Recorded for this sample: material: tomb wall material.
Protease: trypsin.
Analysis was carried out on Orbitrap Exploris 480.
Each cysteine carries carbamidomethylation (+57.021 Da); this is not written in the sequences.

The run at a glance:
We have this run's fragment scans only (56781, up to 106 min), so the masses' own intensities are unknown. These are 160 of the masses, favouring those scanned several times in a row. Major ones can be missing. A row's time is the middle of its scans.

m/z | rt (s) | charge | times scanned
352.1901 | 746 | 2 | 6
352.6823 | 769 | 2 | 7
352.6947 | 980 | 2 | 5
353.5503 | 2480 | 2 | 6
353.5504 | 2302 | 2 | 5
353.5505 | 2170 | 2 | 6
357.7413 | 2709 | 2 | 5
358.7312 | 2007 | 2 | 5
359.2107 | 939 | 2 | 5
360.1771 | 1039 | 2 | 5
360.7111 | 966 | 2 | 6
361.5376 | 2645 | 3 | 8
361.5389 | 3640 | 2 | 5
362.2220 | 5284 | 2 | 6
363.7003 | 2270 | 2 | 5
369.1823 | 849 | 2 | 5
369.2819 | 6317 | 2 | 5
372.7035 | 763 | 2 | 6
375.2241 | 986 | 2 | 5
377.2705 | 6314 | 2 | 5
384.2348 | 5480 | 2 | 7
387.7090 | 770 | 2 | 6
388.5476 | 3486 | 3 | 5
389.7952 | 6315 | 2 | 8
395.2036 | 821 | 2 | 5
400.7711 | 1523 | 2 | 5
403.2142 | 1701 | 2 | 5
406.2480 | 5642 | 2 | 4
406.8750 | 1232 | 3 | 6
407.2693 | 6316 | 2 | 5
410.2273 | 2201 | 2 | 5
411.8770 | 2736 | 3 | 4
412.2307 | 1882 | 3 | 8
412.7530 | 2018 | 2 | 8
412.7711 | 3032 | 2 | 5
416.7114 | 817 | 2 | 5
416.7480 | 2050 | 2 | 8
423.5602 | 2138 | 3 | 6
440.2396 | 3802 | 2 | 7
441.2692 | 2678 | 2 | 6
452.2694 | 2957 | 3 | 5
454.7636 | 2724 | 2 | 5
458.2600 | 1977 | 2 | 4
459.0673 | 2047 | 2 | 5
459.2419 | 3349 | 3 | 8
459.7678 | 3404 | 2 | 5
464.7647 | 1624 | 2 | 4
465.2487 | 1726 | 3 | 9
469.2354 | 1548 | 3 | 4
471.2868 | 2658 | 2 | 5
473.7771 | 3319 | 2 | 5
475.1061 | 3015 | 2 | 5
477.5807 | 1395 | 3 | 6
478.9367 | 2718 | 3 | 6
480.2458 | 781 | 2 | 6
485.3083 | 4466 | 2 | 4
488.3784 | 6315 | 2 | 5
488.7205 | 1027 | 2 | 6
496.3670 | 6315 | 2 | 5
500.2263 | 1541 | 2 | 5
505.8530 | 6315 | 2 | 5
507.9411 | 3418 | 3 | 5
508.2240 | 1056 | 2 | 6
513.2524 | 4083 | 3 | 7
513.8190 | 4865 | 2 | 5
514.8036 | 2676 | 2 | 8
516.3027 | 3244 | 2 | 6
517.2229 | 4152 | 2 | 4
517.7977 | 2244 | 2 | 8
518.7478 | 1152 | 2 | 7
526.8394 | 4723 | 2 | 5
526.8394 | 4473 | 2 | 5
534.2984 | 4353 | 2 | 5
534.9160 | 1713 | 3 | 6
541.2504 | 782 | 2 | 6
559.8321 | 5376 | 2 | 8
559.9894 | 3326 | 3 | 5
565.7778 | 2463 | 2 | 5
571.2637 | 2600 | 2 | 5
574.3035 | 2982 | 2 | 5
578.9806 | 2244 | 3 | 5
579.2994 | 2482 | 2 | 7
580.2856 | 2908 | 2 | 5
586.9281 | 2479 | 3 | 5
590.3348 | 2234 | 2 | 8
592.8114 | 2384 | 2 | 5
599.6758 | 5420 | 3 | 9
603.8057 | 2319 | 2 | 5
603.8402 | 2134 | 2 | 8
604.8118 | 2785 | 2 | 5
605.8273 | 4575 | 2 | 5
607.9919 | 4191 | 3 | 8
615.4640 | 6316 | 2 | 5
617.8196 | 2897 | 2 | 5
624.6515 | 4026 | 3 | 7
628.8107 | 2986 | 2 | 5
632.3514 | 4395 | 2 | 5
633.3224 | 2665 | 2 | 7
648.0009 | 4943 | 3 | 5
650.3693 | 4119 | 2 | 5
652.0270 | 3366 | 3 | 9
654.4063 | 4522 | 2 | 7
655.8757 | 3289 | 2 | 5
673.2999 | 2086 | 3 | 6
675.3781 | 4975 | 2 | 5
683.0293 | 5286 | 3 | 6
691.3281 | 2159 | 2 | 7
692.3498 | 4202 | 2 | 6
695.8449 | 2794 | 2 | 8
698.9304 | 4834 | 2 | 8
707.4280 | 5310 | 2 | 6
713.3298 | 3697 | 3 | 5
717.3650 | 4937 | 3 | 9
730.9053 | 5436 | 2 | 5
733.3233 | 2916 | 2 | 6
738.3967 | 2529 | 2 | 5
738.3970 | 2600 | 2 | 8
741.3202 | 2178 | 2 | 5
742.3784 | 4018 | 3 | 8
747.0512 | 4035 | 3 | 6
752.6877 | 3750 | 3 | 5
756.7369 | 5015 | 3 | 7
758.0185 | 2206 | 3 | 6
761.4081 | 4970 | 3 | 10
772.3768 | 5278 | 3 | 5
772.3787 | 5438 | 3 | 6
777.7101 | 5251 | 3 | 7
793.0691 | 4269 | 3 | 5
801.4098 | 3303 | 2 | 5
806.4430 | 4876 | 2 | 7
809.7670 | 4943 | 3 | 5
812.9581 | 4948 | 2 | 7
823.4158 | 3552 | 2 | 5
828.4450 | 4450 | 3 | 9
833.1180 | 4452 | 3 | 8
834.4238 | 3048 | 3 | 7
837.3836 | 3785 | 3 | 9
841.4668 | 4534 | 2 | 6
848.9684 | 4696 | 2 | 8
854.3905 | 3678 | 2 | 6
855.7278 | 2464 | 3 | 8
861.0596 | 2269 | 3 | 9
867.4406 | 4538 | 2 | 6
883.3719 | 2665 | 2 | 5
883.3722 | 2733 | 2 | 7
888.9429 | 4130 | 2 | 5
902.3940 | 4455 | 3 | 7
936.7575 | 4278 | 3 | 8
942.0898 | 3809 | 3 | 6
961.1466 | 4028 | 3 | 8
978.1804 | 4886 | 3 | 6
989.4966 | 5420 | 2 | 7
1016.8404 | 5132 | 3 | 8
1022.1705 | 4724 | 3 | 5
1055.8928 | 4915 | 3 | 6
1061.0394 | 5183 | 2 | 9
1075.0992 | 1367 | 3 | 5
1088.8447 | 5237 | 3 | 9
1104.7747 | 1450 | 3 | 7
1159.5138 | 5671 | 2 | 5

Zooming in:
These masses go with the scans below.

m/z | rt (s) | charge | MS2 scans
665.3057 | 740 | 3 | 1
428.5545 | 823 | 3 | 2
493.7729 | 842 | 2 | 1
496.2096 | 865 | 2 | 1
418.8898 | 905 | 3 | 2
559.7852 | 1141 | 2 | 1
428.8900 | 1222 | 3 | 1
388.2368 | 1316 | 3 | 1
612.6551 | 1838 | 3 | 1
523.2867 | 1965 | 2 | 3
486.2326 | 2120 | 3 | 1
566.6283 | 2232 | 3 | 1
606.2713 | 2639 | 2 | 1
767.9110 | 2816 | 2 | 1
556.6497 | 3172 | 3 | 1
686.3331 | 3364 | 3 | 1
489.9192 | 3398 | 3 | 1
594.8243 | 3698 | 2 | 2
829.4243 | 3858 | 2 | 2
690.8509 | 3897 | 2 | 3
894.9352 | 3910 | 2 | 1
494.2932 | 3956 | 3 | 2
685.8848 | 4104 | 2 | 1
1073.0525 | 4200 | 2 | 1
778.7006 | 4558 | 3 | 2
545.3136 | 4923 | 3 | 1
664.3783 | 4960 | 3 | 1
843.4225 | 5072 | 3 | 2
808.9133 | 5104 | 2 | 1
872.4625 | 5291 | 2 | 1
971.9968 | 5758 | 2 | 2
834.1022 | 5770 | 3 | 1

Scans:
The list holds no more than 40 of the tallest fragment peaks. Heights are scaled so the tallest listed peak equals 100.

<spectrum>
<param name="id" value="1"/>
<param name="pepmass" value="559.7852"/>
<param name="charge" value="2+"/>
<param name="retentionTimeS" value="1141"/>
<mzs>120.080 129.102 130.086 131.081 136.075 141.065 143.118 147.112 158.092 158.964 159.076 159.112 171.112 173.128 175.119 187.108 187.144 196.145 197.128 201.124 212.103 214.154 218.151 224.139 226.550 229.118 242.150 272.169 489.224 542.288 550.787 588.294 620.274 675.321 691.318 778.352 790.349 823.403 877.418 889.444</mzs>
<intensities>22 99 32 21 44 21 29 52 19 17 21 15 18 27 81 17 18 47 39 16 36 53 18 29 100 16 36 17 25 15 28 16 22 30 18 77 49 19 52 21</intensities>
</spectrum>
ID: QLVSANGGNMK, 99%
Identified fragments: y1 = 147.11 | y7 = 691.32 | y8 = 778.35 | y9 = 877.42 | b2 = 242.15 | y1-H2O = 129.10 | y1-NH3 = 130.09 | b2-H2O = 224.14 | b9-H2O = 823.40 | a2 = 214.15

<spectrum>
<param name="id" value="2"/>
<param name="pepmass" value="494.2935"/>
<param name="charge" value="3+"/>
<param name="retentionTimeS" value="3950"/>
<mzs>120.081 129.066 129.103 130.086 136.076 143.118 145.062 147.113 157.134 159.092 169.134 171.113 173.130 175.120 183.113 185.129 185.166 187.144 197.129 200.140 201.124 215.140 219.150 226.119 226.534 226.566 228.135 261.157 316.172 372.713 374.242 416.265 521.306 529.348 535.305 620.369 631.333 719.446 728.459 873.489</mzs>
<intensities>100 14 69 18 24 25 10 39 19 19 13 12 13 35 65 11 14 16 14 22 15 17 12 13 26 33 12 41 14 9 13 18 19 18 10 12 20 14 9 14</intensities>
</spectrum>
ID: QVGLNHIVVFLNK, 99%
Identified fragments: y1 = 147.11 | y2 = 261.16 | y3 = 374.24 | y4 = 521.31 | y5 = 620.37 | y6 = 719.45 | b2 = 228.14 | y1-H2O = 129.10 | y1-NH3 = 130.09 | b6-H2O = 631.33 | b6-H2O^2 = 316.17 | b7-H2O^2 = 372.71 | a2 = 200.14 | F immonium = 120.08

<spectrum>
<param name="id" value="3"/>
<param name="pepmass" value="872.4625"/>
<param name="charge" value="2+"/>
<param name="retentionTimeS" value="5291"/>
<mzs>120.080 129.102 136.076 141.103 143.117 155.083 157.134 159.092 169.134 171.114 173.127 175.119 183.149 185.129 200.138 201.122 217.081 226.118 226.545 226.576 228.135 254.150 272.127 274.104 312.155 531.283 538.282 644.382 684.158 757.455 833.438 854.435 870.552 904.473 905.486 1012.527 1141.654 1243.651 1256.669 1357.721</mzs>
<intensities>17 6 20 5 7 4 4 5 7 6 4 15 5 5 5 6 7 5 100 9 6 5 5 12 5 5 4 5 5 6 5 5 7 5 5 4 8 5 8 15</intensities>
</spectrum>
ID: SEGLTDGDVLLLENIR, 99%
Identified fragments: y1 = 175.12 | y4 = 531.28 | y5 = 644.38 | y6 = 757.46 | y7 = 870.55 | y10 = 1141.65 | y11 = 1256.67 | y12 = 1357.72 | b2 = 217.08 | b3 = 274.10

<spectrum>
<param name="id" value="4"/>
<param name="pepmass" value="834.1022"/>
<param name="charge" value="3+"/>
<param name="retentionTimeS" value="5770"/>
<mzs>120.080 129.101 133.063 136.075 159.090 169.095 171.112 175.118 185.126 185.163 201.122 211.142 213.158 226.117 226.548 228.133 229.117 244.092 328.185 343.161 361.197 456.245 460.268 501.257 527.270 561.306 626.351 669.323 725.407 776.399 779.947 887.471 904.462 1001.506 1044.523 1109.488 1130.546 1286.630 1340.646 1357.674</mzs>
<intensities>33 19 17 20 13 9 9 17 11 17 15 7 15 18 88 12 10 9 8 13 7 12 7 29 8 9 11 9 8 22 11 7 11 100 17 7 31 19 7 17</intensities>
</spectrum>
ID: VLDGAVAVFDGVAGVEPQSQTVWR, 99%
Identified fragments: y1 = 175.12 | y2 = 361.20 | y3 = 460.27 | y4 = 561.31 | y6 = 776.40 | y7 = 904.46 | y8 = 1001.51 | y8^2 = 501.26 | y9 = 1130.55 | y11 = 1286.63 | y12 = 1357.67 | b2 = 213.16 | b3 = 328.19 | b5 = 456.25 | b7 = 626.35 | b8 = 725.41 | b11 = 1044.52 | y12-NH3 = 1340.65 | a2 = 185.16 | internal AV = 171.11 | internal TV = 201.12 | internal PQ = 226.12 | internal GAV = 228.13 | internal LD = 229.12 | internal DGA = 244.09 | internal DGAV = 343.16 | F immonium = 120.08 | W immonium = 159.09

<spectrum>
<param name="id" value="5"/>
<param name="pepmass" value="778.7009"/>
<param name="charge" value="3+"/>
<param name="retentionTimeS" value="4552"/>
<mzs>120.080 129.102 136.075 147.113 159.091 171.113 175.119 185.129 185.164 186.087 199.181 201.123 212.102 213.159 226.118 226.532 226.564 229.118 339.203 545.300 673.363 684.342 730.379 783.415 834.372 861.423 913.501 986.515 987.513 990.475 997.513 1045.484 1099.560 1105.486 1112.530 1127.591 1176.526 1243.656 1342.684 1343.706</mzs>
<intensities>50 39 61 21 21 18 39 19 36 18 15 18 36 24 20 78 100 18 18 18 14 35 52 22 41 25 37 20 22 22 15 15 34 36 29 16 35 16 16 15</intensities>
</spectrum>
ID: MPSAVGYQPNLADEMGQLQER, 99%
Identified fragments: y1 = 175.12 | y4 = 545.30 | y5 = 673.36 | y6 = 730.38 | y7 = 861.42 | y8 = 990.48 | y9 = 1105.49 | y10 = 1176.53 | b8 = 834.37 | b10 = 1045.48 | Y immonium = 136.08

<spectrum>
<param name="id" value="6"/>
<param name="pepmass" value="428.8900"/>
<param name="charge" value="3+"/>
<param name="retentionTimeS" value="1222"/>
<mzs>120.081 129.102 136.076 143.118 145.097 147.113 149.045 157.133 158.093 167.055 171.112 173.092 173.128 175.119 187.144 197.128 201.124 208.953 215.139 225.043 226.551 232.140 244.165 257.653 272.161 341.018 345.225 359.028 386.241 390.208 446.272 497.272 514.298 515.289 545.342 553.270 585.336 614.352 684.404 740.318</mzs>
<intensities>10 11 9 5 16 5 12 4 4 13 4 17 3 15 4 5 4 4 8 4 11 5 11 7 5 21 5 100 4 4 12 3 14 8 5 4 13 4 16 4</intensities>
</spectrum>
ID: LHGSDTEVTIGR, 90%
Identified fragments: y1 = 175.12 | y2 = 232.14 | y3 = 345.23 | y4 = 446.27 | y5 = 545.34 | b7 = 740.32 | y1-NH3 = 158.09

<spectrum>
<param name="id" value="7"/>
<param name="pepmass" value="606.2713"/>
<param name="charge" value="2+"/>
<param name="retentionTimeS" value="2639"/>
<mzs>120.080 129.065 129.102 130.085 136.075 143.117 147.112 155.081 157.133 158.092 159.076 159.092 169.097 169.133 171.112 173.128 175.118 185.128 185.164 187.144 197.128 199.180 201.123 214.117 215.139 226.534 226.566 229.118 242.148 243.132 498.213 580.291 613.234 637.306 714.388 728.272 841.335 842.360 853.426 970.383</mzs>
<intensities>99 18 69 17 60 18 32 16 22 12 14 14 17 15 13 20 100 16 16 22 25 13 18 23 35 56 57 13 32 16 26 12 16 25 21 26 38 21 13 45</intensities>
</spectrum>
ID: none found

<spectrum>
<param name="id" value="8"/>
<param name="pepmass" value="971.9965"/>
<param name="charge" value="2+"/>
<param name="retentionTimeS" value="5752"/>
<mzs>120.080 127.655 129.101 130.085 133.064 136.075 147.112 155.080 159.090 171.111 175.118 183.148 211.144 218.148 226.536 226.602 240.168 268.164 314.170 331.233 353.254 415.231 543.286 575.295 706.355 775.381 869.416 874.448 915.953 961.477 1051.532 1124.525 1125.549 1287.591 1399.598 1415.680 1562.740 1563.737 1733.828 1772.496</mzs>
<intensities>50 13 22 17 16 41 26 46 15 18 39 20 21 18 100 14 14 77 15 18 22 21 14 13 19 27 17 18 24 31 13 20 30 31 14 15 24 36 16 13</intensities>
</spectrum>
ID: IPGIFQYYSVAEDELAK, 99%
Identified fragments: y1 = 147.11 | y2 = 218.15 | y3 = 331.23 | y5 = 575.30 | y7 = 775.38 | y8 = 874.45 | y9 = 961.48 | y10 = 1124.53 | y11 = 1287.59 | y12 = 1415.68 | y13 = 1562.74 | b2 = 211.14 | b3 = 268.16 | y1-H2O = 129.10 | y1-NH3 = 130.09 | b9-H2O = 1051.53 | a2 = 183.15 | a3 = 240.17 | internal PG = 155.08 | internal GI = 171.11 | internal ELA = 314.17 | internal PGIF = 415.23 | internal PGIFQ = 543.29 | internal PGIFQY = 706.36 | F immonium = 120.08 | Y immonium = 136.08 | y13 iso1 = 1563.74

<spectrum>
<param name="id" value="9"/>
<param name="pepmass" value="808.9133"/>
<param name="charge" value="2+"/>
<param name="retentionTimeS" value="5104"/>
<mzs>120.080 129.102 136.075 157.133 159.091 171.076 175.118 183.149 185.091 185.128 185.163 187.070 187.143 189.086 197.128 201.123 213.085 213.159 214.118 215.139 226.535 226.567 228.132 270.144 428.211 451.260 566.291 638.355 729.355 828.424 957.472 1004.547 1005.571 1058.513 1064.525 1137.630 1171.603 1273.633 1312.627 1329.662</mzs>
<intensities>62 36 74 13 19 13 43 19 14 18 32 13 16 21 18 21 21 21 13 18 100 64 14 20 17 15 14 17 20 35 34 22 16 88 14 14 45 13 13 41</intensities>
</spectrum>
ID: STVGTITEVYDYLR, 99%
Identified fragments: y1 = 175.12 | y3 = 451.26 | y4 = 566.29 | y5 = 729.36 | y6 = 828.42 | y7 = 957.47 | y8 = 1058.51 | y9 = 1171.60 | y11 = 1329.66 | b2 = 189.09 | y11-NH3 = 1312.63 | b2-H2O = 171.08 | b3-H2O = 270.14 | b5-H2O = 428.21 | internal TI-CO = 187.14 | internal TI-H2O = 197.13 | internal TV = 201.12 | internal TI = 215.14 | Y immonium = 136.08

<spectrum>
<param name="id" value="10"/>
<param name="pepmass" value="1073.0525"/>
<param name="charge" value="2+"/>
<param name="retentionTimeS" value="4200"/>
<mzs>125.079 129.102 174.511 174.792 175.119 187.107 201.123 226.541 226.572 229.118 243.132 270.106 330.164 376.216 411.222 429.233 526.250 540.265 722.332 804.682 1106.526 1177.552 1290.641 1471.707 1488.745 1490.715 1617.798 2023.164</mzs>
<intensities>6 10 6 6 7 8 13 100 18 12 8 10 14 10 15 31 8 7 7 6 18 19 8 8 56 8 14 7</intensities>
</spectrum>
ID: VSIEVEPTLANDTDATIASAK, 90%
Identified fragments: y4 = 376.22 | y11 = 1106.53 | y12 = 1177.55 | y13 = 1290.64 | y15 = 1488.75 | y16 = 1617.80 | b2 = 187.11 | b4 = 429.23 | y1-H2O = 129.10 | y2-NH3 = 201.12 | y15-NH3 = 1471.71 | b4-H2O = 411.22 | internal EV = 229.12 | internal IE = 243.13 | internal SIE = 330.16

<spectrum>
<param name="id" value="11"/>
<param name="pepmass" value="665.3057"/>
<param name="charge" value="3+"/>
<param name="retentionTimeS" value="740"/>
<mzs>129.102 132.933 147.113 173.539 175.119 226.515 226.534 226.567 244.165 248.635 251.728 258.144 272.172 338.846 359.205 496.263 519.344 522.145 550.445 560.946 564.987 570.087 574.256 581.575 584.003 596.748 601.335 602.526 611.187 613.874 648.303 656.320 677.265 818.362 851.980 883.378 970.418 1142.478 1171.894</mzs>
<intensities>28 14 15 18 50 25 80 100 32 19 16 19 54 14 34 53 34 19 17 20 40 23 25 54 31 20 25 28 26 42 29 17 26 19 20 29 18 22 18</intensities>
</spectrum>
ID: NRPAGEEESGDEQVHSPR, 90%
Identified fragments: y1 = 175.12 | y2 = 272.17 | y3 = 359.21 | b5 = 496.26 | b5^2 = 248.64 | b9 = 970.42 | b11 = 1142.48 | b15^2 = 818.36

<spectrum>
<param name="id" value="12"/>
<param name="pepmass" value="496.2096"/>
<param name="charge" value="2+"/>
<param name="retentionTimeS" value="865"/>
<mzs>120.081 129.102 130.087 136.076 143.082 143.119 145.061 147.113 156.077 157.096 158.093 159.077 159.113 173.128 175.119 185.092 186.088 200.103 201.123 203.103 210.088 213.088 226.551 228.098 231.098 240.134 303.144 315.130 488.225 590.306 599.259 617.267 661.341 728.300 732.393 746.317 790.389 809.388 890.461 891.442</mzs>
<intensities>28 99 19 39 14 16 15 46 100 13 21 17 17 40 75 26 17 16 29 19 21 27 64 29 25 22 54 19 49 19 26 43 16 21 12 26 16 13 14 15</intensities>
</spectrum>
ID: GSTEEGQFH, 99%
Identified fragments: y1 = 156.08 | y2 = 303.14 | y4 = 488.23 | y5 = 617.27 | b2 = 145.06 | y5-H2O = 599.26 | y6-H2O = 728.30 | b3-H2O = 228.10 | internal EGQ = 315.13 | F immonium = 120.08

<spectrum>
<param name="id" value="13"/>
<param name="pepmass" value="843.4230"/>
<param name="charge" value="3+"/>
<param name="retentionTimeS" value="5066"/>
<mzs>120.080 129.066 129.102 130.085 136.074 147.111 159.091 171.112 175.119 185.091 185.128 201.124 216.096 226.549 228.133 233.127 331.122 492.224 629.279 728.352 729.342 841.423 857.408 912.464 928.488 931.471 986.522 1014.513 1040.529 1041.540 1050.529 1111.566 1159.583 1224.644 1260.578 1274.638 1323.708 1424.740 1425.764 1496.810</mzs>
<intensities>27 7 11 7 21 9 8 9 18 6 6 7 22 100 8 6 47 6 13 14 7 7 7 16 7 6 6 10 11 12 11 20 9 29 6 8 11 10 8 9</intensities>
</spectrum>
ID: TNDVAGDGTTTATVLAQALVHEGMR, 99%
Identified fragments: y1 = 175.12 | y4 = 492.22 | y5 = 629.28 | y6 = 728.35 | y7 = 841.42 | y8 = 912.46 | y9 = 1040.53 | y10 = 1111.57 | y11 = 1224.64 | y12 = 1323.71 | y13 = 1424.74 | y18^2 = 928.49 | y20^2 = 1014.51 | b2 = 216.10 | b3 = 331.12 | internal AG = 129.07 | internal VA = 171.11 | internal LA = 185.13 | internal TV = 201.12 | internal VAG = 228.13 | y9 iso1 = 1041.54

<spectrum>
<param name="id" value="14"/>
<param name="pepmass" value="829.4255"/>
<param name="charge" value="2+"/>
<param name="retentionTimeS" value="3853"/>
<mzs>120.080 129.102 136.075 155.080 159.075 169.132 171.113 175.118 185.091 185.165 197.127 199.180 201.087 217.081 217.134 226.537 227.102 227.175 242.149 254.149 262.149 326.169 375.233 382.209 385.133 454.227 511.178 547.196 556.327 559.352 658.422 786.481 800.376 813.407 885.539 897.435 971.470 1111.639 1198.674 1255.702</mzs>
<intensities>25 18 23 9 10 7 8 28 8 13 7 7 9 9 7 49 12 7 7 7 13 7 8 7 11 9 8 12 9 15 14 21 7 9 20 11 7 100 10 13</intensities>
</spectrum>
ID: EGDTGSPEVQVALLSR, 99%
Identified fragments: y1 = 175.12 | y2 = 262.15 | y3 = 375.23 | y5 = 559.35 | y6 = 658.42 | y7 = 786.48 | y8 = 885.54 | y10 = 1111.64 | y10^2 = 556.33 | y11 = 1198.67 | y12 = 1255.70 | b6 = 547.20 | b4-H2O = 385.13 | a2 = 159.08 | internal VA = 171.11 | internal SP = 185.09 | internal LL-CO = 199.18 | internal DT = 217.08 | internal PE = 227.10 | internal LL = 227.18 | internal PEV = 326.17 | internal PEVQ = 454.23

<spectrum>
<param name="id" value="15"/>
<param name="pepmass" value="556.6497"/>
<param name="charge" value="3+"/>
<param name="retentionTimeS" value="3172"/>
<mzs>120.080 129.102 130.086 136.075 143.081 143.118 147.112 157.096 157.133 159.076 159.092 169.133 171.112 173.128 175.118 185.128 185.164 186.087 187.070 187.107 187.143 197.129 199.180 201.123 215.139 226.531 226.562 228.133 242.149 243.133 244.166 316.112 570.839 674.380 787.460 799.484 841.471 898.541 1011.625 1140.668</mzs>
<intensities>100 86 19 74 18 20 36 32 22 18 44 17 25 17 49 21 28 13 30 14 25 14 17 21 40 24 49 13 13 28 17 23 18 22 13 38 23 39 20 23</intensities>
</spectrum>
ID: VGEEIEIVGLRPTQK, 90%
Identified fragments: y1 = 147.11 | y8 = 898.54 | y9 = 1011.63 | y10 = 1140.67 | y10^2 = 570.84 | b2 = 157.10 | y1-NH3 = 130.09 | y4-H2O^2 = 228.13 | a2 = 129.10 | internal GEE = 316.11

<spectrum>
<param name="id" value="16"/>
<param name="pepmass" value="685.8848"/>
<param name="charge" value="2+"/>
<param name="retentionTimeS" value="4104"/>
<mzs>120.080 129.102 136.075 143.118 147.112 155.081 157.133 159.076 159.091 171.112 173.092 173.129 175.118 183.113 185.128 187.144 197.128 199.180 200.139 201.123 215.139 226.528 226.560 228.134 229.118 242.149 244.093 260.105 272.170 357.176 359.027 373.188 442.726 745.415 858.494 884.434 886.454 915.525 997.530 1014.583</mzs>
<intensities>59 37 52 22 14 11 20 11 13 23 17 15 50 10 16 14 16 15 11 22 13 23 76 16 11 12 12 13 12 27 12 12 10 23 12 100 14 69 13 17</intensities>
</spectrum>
ID: LDQVGLEVLGTAR, 99%
Identified fragments: y1 = 175.12 | y7 = 745.42 | y8 = 858.49 | y9 = 915.53 | y10 = 1014.58 | b2 = 229.12 | b3 = 357.18 | a2 = 201.12

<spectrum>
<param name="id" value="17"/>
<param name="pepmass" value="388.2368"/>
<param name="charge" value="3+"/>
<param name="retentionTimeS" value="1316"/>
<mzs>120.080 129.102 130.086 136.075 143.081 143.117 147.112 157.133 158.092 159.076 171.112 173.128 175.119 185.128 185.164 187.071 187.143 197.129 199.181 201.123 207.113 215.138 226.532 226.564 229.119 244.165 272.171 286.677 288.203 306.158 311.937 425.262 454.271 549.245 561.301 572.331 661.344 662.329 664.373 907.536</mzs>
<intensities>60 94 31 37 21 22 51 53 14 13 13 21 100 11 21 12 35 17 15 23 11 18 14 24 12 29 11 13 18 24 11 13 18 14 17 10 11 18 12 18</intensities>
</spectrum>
ID: AAIDALKVHPK, 90%
Identified fragments: y1 = 147.11 | y2 = 244.17 | y8 = 907.54 | y8^2 = 454.27 | b2 = 143.08 | y1-H2O = 129.10 | y1-NH3 = 130.09

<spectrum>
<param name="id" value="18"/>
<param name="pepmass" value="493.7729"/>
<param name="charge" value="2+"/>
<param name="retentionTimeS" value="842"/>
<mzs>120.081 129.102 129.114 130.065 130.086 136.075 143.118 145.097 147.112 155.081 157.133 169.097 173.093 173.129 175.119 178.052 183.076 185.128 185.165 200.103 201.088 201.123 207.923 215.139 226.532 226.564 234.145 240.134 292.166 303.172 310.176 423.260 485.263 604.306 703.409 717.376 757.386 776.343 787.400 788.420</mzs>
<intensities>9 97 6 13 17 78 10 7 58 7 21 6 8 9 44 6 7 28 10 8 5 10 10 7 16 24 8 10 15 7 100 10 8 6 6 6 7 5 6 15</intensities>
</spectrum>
ID: not identified

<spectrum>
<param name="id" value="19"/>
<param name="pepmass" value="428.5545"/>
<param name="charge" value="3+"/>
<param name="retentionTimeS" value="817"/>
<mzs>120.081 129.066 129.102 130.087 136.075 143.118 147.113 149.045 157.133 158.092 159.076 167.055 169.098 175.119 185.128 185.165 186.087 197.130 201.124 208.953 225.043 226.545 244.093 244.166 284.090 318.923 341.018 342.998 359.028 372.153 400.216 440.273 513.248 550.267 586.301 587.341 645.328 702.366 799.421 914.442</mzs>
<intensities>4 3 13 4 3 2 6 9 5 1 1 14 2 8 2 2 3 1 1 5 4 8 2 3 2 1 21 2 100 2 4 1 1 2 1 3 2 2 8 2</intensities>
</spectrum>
ID: LAGQDPDFHRK, 99%
Identified fragments: y1 = 147.11 | y3 = 440.27 | y4 = 587.34 | y5 = 702.37 | y6 = 799.42 | y6^2 = 400.22 | y7 = 914.44 | y9^2 = 550.27 | b2 = 185.13 | y1-H2O = 129.10 | y1-NH3 = 130.09 | y8-NH3^2 = 513.25 | a2 = 157.13 | F immonium = 120.08

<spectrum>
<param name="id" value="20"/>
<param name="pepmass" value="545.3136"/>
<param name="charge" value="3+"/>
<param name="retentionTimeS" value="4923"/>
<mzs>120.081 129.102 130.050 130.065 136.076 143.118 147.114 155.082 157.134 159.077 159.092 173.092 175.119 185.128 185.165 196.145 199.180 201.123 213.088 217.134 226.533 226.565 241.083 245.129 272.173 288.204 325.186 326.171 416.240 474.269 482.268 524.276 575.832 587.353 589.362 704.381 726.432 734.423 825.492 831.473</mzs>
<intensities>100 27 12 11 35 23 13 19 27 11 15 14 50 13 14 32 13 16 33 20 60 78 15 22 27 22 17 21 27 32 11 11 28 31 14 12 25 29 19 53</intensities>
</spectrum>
ID: EAGILPDLVHTSLLR, 85%; or none of these, 15%
Identified fragments: y1 = 175.12 | y2 = 288.20 | y5 = 589.36 | y6 = 726.43 | y7 = 825.49 | y10^2 = 575.83 | a2 = 173.09

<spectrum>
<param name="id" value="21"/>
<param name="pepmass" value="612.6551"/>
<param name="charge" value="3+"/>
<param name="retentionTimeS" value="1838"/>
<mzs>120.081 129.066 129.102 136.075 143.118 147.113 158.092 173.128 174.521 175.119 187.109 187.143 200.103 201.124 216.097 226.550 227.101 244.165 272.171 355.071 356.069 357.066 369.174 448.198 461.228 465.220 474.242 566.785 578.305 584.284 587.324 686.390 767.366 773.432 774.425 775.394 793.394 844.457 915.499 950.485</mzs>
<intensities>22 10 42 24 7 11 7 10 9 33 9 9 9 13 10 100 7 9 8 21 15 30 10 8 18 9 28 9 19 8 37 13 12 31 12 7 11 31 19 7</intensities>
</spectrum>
ID: QHQALSQQAASVIGNQR, 99%
Identified fragments: y1 = 175.12 | y4 = 474.24 | y5 = 587.32 | y6 = 686.39 | y7 = 773.43 | y8 = 844.46 | y9 = 915.50 | b4 = 465.22 | b5 = 578.31 | b7 = 793.39 | b8^2 = 461.23 | y1-NH3 = 158.09 | b4-NH3 = 448.20 | b7-H2O = 775.39 | b11-H2O^2 = 566.79

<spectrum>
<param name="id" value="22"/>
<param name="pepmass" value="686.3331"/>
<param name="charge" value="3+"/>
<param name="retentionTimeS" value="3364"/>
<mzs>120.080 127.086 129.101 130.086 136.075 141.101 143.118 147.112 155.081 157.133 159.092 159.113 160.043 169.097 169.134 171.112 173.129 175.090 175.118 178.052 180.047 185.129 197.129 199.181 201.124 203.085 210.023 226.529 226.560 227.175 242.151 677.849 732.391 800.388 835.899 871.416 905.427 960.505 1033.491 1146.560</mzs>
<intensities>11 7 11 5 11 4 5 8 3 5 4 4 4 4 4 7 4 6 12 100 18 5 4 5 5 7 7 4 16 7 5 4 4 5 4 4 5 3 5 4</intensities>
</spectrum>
ID: AMIAAGAAGVHWEDQ[+0.9840]LASEK via the M+1 peak, 35%; or none of these, 65%
Identified fragments: y1 = 147.11 | b2 = 203.09 | y1-H2O = 129.10 | y1-NH3 = 130.09 | a2 = 175.09 | W immonium = 159.09

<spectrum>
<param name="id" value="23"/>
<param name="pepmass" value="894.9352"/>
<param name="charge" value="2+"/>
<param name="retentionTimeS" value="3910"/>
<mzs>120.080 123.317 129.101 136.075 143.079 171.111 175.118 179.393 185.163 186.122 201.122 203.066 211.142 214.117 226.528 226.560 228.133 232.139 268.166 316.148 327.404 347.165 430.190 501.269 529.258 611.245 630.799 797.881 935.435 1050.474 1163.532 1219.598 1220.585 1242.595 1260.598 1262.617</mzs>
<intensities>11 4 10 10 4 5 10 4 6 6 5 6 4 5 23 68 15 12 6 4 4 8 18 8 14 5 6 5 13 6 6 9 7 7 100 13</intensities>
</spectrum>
ID: SDLNVPLDGTTITDDGR, 99%
Identified fragments: y1 = 175.12 | y2 = 232.14 | y3 = 347.17 | y9 = 935.44 | y12 = 1260.60 | y12^2 = 630.80 | b2 = 203.07 | b3 = 316.15 | b4 = 430.19 | b5 = 529.26 | y12-H2O = 1242.60 | internal NV-CO = 186.12 | internal PL = 211.14 | internal NV = 214.12 | internal LN = 228.13

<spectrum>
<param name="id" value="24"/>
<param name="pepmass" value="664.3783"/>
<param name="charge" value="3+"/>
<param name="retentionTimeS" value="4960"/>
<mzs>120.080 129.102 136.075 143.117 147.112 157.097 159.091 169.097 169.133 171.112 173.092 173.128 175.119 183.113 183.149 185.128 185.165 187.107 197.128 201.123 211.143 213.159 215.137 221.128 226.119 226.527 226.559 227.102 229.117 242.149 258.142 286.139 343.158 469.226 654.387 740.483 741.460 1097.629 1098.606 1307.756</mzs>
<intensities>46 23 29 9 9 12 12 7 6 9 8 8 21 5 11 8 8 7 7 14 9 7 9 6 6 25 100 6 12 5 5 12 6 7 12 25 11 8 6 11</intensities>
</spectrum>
ID: GDLGVELPLEEVPLVQKR, 90%
Identified fragments: y1 = 175.12 | y6 = 740.48 | y9 = 1097.63 | y11 = 1307.76 | y11^2 = 654.39 | b3 = 286.14 | b4 = 343.16 | a3 = 258.14

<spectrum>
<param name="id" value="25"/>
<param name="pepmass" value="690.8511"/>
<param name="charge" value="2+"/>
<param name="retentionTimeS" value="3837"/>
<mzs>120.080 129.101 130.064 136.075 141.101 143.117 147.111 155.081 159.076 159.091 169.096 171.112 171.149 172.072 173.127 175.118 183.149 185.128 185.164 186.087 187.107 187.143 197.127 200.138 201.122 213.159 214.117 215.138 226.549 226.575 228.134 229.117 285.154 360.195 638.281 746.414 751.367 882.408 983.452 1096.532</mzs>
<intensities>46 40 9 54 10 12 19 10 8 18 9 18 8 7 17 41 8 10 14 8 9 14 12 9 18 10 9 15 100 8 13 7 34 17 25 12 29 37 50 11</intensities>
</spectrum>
ID: LGNLTMIYDANR, 99%
Identified fragments: y1 = 175.12 | y3 = 360.20 | y5 = 638.28 | y6 = 751.37 | y7 = 882.41 | y8 = 983.45 | y9 = 1096.53 | b2 = 171.11 | b3 = 285.15 | a2 = 143.12 | internal GN = 172.07 | internal AN = 186.09 | internal LT-CO = 187.14 | internal LT-H2O = 197.13 | internal NL-CO = 200.14 | internal LT = 215.14 | internal NL = 228.13 | Y immonium = 136.08

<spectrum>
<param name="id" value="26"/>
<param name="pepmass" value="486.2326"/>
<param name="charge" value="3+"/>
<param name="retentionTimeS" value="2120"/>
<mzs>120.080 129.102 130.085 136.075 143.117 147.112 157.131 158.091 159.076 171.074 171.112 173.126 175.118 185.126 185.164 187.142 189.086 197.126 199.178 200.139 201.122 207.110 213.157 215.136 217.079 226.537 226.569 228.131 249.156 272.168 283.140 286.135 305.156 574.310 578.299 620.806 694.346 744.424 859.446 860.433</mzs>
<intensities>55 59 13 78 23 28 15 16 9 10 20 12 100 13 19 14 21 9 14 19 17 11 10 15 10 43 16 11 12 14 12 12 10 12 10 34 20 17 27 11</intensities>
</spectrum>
ID: SEYDREVAAFNR, 90%
Identified fragments: y1 = 175.12 | y5 = 578.30 | y10^2 = 620.81 | b2 = 217.08 | y1-NH3 = 158.09 | a2 = 189.09 | F immonium = 120.08 | Y immonium = 136.08

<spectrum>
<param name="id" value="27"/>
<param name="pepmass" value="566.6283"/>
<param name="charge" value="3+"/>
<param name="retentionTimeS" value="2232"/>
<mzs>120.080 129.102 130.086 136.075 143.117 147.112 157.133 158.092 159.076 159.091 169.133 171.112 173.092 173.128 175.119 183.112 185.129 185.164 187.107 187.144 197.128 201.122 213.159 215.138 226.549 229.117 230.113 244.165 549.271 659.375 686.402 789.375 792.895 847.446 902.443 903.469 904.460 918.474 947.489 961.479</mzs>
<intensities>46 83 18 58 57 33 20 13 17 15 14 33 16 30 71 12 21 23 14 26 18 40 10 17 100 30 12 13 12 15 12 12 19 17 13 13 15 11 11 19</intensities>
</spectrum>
ID: LGDSVTTDHISPAGSIK, 90%
Identified fragments: y1 = 147.11 | y7 = 659.38 | y16^2 = 792.90 | b2 = 171.11 | y1-H2O = 129.10 | y1-NH3 = 130.09 | a2 = 143.12

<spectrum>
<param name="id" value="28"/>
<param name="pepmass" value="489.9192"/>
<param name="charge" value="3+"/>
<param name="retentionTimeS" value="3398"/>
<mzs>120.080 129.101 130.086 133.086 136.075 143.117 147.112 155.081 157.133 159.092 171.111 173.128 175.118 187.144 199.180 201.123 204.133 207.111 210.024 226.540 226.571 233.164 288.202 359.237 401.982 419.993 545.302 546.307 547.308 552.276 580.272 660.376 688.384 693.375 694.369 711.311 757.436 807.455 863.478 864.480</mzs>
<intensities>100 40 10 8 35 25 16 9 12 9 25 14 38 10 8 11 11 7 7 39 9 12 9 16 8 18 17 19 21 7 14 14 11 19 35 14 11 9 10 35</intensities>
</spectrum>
ID: LAEHEMPGLMALR, 70%; or LAEHEMPGLMAIR, 25%
Identified fragments, taking the likeliest candidate: y1 = 175.12 | y2 = 288.20 | y3 = 359.24 | y6 = 660.38 | y7 = 757.44 | b5 = 580.27 | b6 = 711.31 | a2 = 157.13 | a5 = 552.28

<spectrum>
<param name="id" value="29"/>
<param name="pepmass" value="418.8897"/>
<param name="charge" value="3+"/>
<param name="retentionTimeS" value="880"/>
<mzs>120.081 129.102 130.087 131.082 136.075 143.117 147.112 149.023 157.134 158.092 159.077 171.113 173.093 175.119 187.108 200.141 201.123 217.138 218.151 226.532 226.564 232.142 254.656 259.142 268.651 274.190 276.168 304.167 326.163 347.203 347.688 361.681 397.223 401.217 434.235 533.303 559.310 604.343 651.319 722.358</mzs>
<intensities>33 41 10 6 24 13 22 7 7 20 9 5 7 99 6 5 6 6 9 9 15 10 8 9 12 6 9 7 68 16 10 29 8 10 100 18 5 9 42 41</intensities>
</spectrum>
ID: HRIEDAVSATR, 99%
Identified fragments: y1 = 175.12 | y2 = 276.17 | y3 = 347.20 | y4 = 434.24 | y5 = 533.30 | y6 = 604.34 | b4^2 = 268.65 | b5 = 651.32 | b5^2 = 326.16 | b6 = 722.36 | b6^2 = 361.68 | y1-NH3 = 158.09 | y2-NH3 = 259.14 | internal SA-CO = 131.08 | internal AV-CO = 143.12 | internal SA = 159.08 | internal AV = 171.11 | internal AT = 173.09 | internal VS = 187.11

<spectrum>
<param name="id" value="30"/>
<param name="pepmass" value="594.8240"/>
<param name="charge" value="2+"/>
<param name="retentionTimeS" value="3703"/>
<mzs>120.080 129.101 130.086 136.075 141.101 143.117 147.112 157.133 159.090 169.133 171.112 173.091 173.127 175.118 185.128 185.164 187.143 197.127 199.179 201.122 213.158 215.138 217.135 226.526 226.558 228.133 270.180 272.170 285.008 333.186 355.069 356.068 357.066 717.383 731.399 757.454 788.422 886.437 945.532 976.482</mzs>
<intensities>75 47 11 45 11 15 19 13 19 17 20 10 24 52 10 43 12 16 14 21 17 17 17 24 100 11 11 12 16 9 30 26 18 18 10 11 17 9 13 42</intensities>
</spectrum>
ID: VLGMAGVLDSAR, 99%
Identified fragments: y1 = 175.12 | y3 = 333.19 | y7 = 717.38 | y8 = 788.42 | y10 = 976.48 | b2 = 213.16 | b3 = 270.18 | a2 = 185.16 | internal AGV = 228.13

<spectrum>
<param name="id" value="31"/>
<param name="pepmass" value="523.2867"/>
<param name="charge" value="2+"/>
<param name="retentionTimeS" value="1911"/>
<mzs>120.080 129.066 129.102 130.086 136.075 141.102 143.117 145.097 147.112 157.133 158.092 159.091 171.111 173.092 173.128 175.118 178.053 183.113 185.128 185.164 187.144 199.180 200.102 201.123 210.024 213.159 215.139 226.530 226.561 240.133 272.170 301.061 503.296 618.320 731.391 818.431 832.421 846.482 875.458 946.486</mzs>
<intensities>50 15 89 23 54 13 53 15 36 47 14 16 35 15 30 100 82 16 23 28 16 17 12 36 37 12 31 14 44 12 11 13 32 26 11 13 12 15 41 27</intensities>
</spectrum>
ID: VAGSLDAGLSR, 99%
Identified fragments: y1 = 175.12 | y5 = 503.30 | y6 = 618.32 | y7 = 731.39 | y8 = 818.43 | y9 = 875.46 | y10 = 946.49 | b2 = 171.11 | y1-NH3 = 158.09 | a2 = 143.12

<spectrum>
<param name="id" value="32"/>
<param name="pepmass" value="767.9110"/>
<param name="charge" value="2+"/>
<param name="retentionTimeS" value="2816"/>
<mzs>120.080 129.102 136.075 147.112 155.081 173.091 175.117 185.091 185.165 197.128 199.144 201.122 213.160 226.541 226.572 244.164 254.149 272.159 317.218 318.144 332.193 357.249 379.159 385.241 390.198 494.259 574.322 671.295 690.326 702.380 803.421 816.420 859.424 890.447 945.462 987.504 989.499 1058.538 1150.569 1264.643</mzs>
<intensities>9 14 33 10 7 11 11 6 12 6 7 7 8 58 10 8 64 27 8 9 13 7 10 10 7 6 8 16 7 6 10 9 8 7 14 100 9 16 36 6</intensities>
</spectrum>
ID: ATVIYPSTQAADGIK, 99%
Identified fragments: y1 = 147.11 | y3 = 317.22 | y6 = 574.32 | y7 = 702.38 | y8 = 803.42 | y9 = 890.45 | y10 = 987.50 | y10^2 = 494.26 | y11 = 1150.57 | b2 = 173.09 | b3 = 272.16 | b4 = 385.24 | y1-H2O = 129.10 | b2-H2O = 155.08 | b3-H2O = 254.15 | a3 = 244.16 | a4 = 357.25 | internal PS = 185.09 | internal VI-CO = 185.17 | internal TV = 201.12 | internal VI = 213.16 | Y immonium = 136.08

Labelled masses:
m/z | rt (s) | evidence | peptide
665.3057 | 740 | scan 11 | NRPAGEEESGDEQVHSPR
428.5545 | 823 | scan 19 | LAGQDPDFHRK
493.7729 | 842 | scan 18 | unassigned
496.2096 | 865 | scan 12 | GSTEEGQFH
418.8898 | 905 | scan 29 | HRIEDAVSATR
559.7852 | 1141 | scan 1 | QLVSANGGNMK
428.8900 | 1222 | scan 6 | LHGSDTEVTIGR
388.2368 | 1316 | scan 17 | AAIDALKVHPK
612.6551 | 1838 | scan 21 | QHQALSQQAASVIGNQR
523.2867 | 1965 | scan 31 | VAGSLDAGLSR
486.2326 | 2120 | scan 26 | SEYDREVAAFNR
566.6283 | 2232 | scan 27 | LGDSVTTDHISPAGSIK
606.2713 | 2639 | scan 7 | unassigned
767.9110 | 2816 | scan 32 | ATVIYPSTQAADGIK
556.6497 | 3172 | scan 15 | VGEEIEIVGLRPTQK
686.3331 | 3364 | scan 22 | AMIAAGAAGVHWEDQ[+0.9840]LASEK via the M+1 peak (only a guess)
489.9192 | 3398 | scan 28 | LAEHEMPGLMALR (I or L uncertain)
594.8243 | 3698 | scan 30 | VLGMAGVLDSAR
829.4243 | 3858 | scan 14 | EGDTGSPEVQVALLSR
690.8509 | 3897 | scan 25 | LGNLTMIYDANR
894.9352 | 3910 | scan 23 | SDLNVPLDGTTITDDGR
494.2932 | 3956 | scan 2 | QVGLNHIVVFLNK
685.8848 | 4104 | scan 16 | LDQVGLEVLGTAR
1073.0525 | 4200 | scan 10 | VSIEVEPTLANDTDATIASAK
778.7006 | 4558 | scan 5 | MPSAVGYQPNLADEMGQLQER
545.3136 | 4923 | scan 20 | EAGILPDLVHTSLLR
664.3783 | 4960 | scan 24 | GDLGVELPLEEVPLVQKR
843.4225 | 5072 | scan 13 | TNDVAGDGTTTATVLAQALVHEGMR
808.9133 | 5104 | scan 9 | STVGTITEVYDYLR
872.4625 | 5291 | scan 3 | SEGLTDGDVLLLENIR
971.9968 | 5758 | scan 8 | IPGIFQYYSVAEDELAK
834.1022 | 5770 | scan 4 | VLDGAVAVFDGVAGVEPQSQTVWR